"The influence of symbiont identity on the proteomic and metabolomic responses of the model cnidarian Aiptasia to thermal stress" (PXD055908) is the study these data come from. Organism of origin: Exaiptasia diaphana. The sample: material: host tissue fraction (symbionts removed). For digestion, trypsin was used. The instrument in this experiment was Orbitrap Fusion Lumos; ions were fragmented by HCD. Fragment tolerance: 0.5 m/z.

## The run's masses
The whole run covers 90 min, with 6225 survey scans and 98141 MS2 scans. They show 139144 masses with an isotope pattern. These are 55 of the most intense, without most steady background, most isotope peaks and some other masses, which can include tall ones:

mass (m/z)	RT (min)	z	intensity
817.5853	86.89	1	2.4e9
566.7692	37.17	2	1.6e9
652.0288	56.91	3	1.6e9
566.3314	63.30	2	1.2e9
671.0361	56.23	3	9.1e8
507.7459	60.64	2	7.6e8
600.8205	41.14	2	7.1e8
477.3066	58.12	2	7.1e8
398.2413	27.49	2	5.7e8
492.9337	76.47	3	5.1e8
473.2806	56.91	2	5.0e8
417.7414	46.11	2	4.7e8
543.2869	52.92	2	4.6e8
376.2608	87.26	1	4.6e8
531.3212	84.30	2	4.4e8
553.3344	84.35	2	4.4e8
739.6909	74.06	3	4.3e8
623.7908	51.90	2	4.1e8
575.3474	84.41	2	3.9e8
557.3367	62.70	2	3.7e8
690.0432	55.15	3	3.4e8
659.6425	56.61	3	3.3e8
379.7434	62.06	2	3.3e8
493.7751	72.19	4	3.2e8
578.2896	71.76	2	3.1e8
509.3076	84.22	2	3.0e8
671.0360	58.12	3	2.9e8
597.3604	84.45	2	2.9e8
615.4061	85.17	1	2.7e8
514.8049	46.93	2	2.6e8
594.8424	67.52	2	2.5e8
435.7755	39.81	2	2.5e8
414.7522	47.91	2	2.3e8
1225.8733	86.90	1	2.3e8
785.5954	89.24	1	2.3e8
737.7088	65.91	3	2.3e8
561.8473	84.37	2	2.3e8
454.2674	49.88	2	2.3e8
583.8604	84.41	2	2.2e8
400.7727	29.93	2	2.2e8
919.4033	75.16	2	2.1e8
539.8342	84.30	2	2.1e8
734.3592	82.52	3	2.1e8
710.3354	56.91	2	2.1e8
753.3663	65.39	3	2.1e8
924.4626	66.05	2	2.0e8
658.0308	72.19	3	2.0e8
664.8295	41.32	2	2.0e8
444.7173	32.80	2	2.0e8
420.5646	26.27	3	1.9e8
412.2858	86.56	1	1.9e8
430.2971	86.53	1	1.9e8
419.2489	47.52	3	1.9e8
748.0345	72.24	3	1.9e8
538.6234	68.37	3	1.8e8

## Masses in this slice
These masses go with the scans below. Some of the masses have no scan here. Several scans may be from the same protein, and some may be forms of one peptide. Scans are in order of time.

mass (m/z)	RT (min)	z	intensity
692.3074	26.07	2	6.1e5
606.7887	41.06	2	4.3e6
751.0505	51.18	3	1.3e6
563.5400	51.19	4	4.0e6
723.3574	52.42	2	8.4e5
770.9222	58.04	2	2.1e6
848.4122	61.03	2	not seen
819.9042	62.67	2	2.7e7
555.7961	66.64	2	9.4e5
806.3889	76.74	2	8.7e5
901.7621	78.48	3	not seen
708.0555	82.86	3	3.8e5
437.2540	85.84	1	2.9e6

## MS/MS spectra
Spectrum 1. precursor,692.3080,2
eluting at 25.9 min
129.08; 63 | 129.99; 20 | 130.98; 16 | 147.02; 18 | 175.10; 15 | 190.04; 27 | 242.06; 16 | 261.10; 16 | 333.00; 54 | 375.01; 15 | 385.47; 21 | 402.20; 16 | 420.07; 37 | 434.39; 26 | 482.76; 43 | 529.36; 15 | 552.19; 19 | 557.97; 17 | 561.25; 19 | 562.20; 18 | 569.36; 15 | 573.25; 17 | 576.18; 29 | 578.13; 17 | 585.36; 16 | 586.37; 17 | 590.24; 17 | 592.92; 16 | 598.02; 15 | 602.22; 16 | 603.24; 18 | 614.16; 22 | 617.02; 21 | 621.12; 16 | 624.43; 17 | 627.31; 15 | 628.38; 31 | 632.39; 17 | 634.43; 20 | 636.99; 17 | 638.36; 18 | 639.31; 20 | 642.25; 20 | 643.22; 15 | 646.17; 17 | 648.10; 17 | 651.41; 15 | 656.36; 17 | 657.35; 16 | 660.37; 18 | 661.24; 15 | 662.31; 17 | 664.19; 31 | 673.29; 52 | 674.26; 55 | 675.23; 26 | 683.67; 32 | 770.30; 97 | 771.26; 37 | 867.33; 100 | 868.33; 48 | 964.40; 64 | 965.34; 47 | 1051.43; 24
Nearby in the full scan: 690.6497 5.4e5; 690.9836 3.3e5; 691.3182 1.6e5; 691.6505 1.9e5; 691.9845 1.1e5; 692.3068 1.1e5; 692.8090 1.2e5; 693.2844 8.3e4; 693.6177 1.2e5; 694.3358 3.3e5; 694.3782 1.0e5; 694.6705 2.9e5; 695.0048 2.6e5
Fragment annotation: 129.08 [y1-H2O], 147.02 [y1], 190.04 [a1], 333.00 [b2], 420.07 [b3], 434.39 [y8(2+)], 482.76 [y9(2+)], 576.18 [y5], 614.16 [b5], 673.29 [y6], 683.67 [precursor-H2O(2+)], 770.30 [y7], 771.26 [y7 iso1], 867.33 [y8], 868.33 [y8 iso1], 964.40 [y9], 965.34 [y9 iso1], 1051.43 [y10]
Peptide candidates:
  [+57.0215]-C[+57.0215]DSPPPPPAC[+57.0215]TK, probability 0.45
  C[+57.0215]D[+57.0215]SPPPPPAC[+57.0215]TK, probability 0.30
  other, probability 0.25
Too few site-determining ions to place the modification firmly.

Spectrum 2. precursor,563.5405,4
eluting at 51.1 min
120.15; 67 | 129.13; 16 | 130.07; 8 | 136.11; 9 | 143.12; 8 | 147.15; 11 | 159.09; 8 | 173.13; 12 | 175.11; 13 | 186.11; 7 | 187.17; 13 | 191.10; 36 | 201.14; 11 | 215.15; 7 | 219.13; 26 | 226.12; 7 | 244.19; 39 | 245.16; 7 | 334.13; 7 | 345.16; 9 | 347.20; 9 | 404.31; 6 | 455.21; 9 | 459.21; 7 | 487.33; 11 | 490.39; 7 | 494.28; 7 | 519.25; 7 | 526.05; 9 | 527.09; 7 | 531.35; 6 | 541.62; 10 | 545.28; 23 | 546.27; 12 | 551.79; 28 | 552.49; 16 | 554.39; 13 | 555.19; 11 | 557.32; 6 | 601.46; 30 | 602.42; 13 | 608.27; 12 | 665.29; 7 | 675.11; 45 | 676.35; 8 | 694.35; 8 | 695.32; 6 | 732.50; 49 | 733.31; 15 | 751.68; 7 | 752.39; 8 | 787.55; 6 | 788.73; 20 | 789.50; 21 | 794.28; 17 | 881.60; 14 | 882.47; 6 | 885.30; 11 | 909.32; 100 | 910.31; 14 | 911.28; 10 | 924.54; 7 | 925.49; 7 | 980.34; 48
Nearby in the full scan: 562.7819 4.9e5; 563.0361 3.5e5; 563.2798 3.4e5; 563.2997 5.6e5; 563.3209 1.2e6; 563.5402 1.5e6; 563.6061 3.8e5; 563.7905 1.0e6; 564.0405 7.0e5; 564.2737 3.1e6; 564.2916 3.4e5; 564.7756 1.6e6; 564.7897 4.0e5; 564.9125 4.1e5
Fragment annotation: 120.15 [imm(F)], 173.13 [a2], 175.11 [y1], 201.14 [b2], 459.21 [y4], 487.33 [y9(2+)], 490.39 [b5], 519.25 [a6], 526.05 [b10(2+)], 551.79 [y10(2+)], 557.32 [y5-NH3], 601.46 [y11(2+)], 675.11 [y12(2+) or b7], 732.50 [y13(2+)], 787.55 [y7], 881.60 [y16(2+)], 885.30 [b9-H2O]
Peptide candidates:
  LSDSSGQLDFVEVSRGDGVKR, probability 0.99

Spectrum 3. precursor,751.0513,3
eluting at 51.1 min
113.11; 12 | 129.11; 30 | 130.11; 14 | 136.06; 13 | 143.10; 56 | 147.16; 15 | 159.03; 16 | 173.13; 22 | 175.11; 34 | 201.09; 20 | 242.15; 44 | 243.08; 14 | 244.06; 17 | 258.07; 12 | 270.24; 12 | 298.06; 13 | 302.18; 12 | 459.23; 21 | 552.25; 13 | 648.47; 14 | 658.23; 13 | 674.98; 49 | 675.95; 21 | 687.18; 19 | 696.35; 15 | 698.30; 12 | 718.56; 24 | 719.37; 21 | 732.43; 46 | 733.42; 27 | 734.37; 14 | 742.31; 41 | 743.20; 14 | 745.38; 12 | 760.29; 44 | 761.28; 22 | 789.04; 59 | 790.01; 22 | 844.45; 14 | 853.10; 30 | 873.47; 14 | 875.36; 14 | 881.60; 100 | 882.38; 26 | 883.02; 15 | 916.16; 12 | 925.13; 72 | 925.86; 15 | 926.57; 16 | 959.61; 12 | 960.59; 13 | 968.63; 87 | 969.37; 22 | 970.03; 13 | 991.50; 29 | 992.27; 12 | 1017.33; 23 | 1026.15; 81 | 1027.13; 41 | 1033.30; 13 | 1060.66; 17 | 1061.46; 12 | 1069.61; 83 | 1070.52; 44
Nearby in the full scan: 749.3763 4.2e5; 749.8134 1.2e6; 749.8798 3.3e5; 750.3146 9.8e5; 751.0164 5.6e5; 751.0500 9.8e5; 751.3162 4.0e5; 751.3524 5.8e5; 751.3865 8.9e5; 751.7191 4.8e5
The same neutral mass as scan 2, at another charge and at about the same time. The peaks in common include scan 2's b2, y1, y4, y10(2+), y13(2+) and y16(2+).
Fragment annotation: 173.13 [a2], 175.11 [y1], 201.09 [b2], 298.06 [b3-H2O], 459.23 [y4], 552.25 [y10(2+)], 658.23 [b7-NH3], 674.98 [y12(2+)], 732.43 [y13(2+)], 745.38 [precursor-H2O(3+)], 789.04 [y14(2+)], 853.10 [y15(2+)], 881.60 [y16(2+)], 925.13 [y17(2+)], 925.86 [b18(2+)], 968.63 [y18(2+)], 1026.15 [y19(2+)], 1069.61 [y20(2+)]
Peptide candidates:
  LSDSSGQLDFVEVSRGDGVKR, probability 0.99

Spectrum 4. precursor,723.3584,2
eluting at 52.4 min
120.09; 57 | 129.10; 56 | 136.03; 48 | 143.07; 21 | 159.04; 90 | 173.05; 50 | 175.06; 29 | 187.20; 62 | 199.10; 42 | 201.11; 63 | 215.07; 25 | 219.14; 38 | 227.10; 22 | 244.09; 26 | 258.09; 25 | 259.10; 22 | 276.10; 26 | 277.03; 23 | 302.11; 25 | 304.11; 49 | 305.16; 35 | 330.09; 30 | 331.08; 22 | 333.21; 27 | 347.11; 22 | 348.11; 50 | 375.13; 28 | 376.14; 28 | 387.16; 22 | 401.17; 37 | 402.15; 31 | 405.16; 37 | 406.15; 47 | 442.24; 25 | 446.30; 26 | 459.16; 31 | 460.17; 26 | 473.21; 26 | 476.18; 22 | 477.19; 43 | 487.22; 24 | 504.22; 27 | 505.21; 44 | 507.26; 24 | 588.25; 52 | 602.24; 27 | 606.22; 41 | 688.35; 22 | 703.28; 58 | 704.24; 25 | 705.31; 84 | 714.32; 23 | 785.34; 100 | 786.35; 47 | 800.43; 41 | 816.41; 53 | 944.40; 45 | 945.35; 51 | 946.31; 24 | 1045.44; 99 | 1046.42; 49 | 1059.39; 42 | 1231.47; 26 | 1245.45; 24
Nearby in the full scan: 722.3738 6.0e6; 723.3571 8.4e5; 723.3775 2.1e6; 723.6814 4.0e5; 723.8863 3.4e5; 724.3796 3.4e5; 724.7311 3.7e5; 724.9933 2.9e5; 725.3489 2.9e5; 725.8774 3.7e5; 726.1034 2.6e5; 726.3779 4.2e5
Fragment annotation: 173.05 [a2], 175.06 [y1], 201.11 [b2], 215.07 [y2-NH3], 258.09 [b3], 333.21 [y3], 387.16 [b4], 446.30 [y4], 473.21 [a5 or y8(2+)], 688.35 [y6], 714.32 [precursor-H2O(2+)], 785.34 [y7], 786.35 [y7 iso1], 945.35 [y8], 946.31 [y8 iso1], 1059.39 [y9], 1245.45 [y11]
Peptide candidates:
  SLGENC[+57.0215]PELLTGR, probability 0.99

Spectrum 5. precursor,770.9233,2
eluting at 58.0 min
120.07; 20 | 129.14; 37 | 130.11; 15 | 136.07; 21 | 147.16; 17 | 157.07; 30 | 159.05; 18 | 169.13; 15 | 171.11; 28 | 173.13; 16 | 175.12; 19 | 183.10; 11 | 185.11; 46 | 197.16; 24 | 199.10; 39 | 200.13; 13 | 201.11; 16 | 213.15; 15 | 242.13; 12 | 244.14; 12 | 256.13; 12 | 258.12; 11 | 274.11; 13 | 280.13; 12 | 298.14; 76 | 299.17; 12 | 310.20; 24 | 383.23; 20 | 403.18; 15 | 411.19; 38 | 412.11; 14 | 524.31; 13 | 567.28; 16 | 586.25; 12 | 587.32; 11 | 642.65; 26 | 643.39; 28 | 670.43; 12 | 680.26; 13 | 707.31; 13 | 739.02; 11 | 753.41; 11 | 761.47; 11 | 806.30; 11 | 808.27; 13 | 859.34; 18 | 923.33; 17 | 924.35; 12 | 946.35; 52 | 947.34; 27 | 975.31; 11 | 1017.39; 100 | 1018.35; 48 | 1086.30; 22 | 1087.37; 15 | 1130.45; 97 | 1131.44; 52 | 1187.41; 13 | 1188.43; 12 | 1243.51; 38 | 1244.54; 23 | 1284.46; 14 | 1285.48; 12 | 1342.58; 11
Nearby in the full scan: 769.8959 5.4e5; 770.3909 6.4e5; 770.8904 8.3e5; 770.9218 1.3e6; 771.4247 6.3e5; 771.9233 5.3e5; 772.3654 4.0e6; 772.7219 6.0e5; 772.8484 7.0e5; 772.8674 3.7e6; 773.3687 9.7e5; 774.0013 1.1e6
Fragment annotation: 157.07 [y1-H2O], 171.11 [a2], 175.12 [y1], 199.10 [b2], 256.13 [y2-H2O], 274.11 [y2], 280.13 [b3-H2O], 298.14 [b3], 383.23 [a4], 403.18 [y3], 411.19 [b4], 412.11 [b4 iso1], 524.31 [b5], 567.28 [a6], 859.34 [y7], 946.35 [y8], 947.34 [y8 iso1], 1017.39 [y9], 1018.35 [y9 iso1], 1130.45 [y10], 1131.44 [y10 iso1], 1243.51 [y11], 1244.54 [y11 iso1], 1342.58 [y12]
Peptide candidates:
  TPVIIASNNLDEVR, probability 0.99

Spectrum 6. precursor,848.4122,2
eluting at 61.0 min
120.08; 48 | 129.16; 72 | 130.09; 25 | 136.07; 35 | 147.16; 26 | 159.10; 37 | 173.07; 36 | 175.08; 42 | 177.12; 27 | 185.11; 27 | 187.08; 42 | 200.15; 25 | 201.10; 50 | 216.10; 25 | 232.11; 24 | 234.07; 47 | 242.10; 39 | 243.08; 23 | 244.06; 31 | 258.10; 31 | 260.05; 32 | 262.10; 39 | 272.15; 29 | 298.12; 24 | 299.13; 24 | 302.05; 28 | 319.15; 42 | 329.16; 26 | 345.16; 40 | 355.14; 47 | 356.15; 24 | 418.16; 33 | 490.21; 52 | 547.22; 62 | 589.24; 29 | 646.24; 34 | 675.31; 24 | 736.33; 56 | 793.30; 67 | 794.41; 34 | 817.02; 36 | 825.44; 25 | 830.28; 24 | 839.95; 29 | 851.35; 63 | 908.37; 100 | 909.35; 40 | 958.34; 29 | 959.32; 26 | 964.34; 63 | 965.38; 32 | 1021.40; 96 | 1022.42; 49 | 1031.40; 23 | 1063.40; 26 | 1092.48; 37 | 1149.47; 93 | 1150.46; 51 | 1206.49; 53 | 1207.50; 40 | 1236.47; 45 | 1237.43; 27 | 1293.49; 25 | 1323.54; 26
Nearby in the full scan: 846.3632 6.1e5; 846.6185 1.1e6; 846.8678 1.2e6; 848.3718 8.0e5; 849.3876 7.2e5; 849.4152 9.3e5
Fragment annotation: 120.08 [imm(F)], 173.07 [a2], 175.08 [y1], 201.10 [b2], 262.10 [y2], 298.12 [b3-H2O], 490.21 [y4 or b5], 547.22 [b6], 589.24 [y5], 675.31 [b7], 736.33 [y6], 908.37 [y7], 909.35 [y7 iso1], 1021.40 [y8], 1022.42 [y8 iso1], 1149.47 [y9], 1150.46 [y9 iso1], 1206.49 [y10 or b11], 1293.49 [y11]
Peptide candidates:
  LSDSSGQLD[+57.0215]FVEVSR, probability 0.25
  [+57.0215]-LSDSSGQLDFVEVSR, probability 0.15
  LSDSSGQLDFVE[+57.0215]VSR, probability 0.10
  LSD[+57.0215]SSGQLDFVEVSR, probability 0.10
  other, probability 0.40
Too few site-determining ions to place the modification firmly.

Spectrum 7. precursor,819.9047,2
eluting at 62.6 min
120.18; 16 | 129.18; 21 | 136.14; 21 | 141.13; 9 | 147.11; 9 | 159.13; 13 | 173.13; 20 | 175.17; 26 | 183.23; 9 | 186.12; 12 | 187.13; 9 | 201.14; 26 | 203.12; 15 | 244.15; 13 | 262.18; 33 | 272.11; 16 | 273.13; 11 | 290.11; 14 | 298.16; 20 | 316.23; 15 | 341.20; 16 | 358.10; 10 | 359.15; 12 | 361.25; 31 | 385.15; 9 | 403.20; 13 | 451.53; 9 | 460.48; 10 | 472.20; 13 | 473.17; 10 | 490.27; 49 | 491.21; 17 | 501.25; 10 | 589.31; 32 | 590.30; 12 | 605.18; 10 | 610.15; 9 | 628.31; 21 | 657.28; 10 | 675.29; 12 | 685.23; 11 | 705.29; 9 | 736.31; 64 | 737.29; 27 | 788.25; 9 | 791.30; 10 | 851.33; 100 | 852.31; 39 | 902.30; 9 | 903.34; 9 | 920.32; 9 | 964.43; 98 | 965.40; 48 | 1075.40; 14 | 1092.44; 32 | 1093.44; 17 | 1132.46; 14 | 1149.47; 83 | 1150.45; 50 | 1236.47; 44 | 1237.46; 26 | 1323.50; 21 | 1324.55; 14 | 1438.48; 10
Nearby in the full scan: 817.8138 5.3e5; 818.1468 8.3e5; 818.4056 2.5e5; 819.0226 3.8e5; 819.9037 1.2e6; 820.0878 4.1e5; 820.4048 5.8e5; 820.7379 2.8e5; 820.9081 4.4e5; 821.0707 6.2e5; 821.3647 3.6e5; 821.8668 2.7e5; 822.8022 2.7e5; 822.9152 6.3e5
Fragment annotation: 120.18 [imm(F)], 173.13 [a2], 175.17 [y1], 183.23 [b2-H2O], 201.14 [b2], 244.15 [y2-H2O], 262.18 [y2], 298.16 [b3-H2O], 316.23 [b3], 361.25 [y3], 385.15 [b4-H2O], 403.20 [b4], 472.20 [b5-H2O or y4-H2O], 490.27 [y4 or b5], 589.31 [y5], 590.30 [y5 iso1], 657.28 [b7-H2O], 675.29 [b7], 736.31 [y6], 737.29 [y6 iso1], 788.25 [b8], 851.33 [y7], 852.31 [y7 iso1], 964.43 [y8], 965.40 [y8 iso1], 1075.40 [y9-NH3], 1092.44 [y9], 1093.44 [y9 iso1], 1132.46 [b11-NH3 or y10-NH3], 1149.47 [y10 or b11], 1236.47 [y11], 1237.46 [y11 iso1], 1323.50 [y12], 1324.55 [y12 iso1], 1438.48 [y13]
Peptide candidates:
  LSDSSGQLDFVEVSR, probability 0.99

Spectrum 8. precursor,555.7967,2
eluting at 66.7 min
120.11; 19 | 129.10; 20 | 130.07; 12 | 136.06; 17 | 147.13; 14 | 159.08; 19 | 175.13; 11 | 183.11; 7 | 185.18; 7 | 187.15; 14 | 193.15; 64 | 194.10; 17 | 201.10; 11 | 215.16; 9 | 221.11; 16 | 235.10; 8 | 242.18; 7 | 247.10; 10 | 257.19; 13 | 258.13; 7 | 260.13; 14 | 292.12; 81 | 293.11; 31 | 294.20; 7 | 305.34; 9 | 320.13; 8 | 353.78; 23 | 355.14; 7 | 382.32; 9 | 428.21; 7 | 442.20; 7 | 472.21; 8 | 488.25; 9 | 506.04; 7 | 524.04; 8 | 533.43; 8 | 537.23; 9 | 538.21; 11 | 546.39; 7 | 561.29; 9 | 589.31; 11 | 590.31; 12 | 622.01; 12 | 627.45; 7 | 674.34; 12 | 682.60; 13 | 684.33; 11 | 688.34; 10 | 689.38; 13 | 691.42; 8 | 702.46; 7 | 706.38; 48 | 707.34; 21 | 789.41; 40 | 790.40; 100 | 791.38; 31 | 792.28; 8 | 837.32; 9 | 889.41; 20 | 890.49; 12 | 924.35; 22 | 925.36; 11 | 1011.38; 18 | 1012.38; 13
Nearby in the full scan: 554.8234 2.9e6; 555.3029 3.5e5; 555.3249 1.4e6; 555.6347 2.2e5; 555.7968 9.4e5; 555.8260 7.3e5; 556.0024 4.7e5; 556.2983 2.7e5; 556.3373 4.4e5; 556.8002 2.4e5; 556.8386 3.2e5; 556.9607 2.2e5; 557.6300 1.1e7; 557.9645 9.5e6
Fragment annotation: 129.10 [y1-H2O], 136.06 [imm(Y)], 147.13 [y1], 187.15 [b2], 242.18 [y2-H2O], 260.13 [y2], 428.21 [y3-H2O], 561.29 [y4], 674.34 [y5], 837.32 [y6], 924.35 [y7], 925.36 [y7 iso1], 1011.38 [y8], 1012.38 [y8 iso1]
Peptide candidates:
  VSSYIDWIK, probability 0.90

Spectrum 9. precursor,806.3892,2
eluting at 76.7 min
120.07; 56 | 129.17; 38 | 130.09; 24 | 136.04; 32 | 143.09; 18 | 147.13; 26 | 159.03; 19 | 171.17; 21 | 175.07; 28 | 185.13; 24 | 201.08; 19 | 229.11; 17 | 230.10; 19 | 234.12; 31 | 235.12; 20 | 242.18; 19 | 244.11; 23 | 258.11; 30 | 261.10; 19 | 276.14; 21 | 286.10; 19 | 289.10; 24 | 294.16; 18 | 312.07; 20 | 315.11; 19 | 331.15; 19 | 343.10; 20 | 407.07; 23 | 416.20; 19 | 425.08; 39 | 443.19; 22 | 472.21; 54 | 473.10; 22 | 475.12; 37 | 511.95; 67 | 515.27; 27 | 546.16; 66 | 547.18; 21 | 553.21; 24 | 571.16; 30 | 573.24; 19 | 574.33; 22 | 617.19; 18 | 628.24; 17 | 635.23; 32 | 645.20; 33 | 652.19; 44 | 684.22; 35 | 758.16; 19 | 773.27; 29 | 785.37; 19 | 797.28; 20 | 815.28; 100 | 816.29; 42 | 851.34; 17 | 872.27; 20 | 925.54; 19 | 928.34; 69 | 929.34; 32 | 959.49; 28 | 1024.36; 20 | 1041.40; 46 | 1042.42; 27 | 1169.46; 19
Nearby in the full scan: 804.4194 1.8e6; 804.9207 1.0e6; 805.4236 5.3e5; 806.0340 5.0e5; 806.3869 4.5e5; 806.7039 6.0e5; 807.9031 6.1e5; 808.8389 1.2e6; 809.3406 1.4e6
Fragment annotation: 120.07 [imm(F)], 136.04 [imm(Y)], 175.07 [y1], 286.10 [y2-H2O], 425.08 [b4-H2O], 443.19 [b4], 553.21 [b5-H2O], 571.16 [b5], 652.19 [y5], 684.22 [b6], 815.28 [y6], 816.29 [y6 iso1], 928.34 [y7], 929.34 [y7 iso1], 1041.40 [y8], 1042.42 [y8 iso1], 1169.46 [y9]
Peptide candidates:
  [-17.0265]-QETTQLIYSNFER, probability 0.99

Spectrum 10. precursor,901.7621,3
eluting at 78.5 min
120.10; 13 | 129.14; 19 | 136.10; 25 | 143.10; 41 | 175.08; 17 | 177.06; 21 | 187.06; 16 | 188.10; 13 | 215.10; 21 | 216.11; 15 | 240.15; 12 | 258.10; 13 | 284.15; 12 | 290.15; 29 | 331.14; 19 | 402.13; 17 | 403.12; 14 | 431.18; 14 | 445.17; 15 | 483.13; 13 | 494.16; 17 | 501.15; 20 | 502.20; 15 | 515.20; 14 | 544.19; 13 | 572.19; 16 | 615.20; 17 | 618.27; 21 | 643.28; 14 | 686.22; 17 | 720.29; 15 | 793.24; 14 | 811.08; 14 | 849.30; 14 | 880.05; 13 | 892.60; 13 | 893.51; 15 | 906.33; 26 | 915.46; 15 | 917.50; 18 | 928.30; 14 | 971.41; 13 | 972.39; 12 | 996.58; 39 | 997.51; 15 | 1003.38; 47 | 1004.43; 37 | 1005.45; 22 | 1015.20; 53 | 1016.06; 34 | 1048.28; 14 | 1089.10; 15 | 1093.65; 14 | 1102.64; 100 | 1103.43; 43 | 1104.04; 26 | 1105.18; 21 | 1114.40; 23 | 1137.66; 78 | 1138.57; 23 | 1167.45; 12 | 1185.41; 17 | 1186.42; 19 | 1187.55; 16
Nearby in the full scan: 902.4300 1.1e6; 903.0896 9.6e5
Fragment annotation: none
Peptide candidates: not identified

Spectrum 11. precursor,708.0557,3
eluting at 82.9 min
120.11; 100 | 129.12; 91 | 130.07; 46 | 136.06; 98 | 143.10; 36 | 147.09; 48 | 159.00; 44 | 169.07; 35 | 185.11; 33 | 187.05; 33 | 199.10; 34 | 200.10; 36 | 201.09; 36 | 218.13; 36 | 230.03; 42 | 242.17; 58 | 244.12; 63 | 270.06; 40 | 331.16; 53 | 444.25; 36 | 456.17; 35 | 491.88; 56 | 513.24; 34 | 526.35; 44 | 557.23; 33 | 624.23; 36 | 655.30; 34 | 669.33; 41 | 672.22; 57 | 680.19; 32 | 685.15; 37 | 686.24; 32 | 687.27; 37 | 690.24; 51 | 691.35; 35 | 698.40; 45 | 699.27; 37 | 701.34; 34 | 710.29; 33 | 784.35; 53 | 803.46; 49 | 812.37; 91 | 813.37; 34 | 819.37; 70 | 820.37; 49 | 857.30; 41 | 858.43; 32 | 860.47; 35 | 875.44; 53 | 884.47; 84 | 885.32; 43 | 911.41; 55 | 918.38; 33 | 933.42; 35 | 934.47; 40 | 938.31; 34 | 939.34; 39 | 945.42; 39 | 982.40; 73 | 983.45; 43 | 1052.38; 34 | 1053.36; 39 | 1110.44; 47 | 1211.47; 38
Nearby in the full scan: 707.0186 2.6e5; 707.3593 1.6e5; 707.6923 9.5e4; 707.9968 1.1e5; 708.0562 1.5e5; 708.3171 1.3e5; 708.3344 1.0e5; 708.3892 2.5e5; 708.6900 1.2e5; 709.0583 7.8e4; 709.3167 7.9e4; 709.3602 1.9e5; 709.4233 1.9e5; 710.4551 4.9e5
Fragment annotation: 136.06 [imm(Y)], 143.10 [a2], 147.09 [y1], 218.13 [y2], 331.16 [y3], 444.25 [y4], 456.17 [b9(2+)], 557.23 [y5], 672.22 [y6], 812.37 [b8], 813.37 [b8 iso1], 819.37 [y7], 911.41 [b9], 982.40 [y8], 983.45 [y8 iso1], 1053.36 [y9], 1110.44 [y10], 1211.47 [y11]
Peptide candidates:
  LGIDKGDLVTGAYM[+15.9949]DLILAK, probability 0.99

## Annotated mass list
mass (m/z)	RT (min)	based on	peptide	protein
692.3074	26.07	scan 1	[+57.0215]-C[+57.0215]DSPPPPPAC[+57.0215]TK (only a guess)	NodB homology domain-containing protein (A0A913WZ03), if the peptide is right
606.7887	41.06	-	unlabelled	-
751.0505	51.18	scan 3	LSDSSGQLDFVEVSRGDGVKR	Gelsolin-like domain-containing protein (A0A913WVE2)
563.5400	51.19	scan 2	LSDSSGQLDFVEVSRGDGVKR	Gelsolin-like domain-containing protein (A0A913WVE2)
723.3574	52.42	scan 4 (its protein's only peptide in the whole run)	SLGENC[+57.0215]PELLTGR	FZ domain-containing protein (A0A913XTB6) (rests on one peptide)
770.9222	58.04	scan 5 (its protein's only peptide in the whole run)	TPVIIASNNLDEVR	Uncharacterized protein (A0A913YQY9) (rests on one peptide)
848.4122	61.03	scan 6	LSDSSGQLD[+57.0215]FVEVSR (only a guess)	Gelsolin-like domain-containing protein (A0A913WVE2), if the peptide is right
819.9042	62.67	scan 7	LSDSSGQLDFVEVSR	Gelsolin-like domain-containing protein (A0A913WVE2)
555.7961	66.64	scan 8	VSSYIDWIK	Peptidase S1 domain-containing protein (A0A913X407)
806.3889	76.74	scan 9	[-17.0265]-QETTQLIYSNFER	NodB homology domain-containing protein (A0A913WZ03)
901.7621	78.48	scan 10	unlabelled	-
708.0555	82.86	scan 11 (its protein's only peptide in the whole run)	LGIDKGDLVTGAYM[+15.9949]DLILAK	CYTH domain-containing protein (A0A913XU97) (rests on one peptide)
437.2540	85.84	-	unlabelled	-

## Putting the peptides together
- Scans 2, 3 and 7: 2 peptides of Gelsolin-like domain-containing protein (A0A913WVE2). These scans cover residues 56-76 of its 145 residues. Scan 6 may belong here too.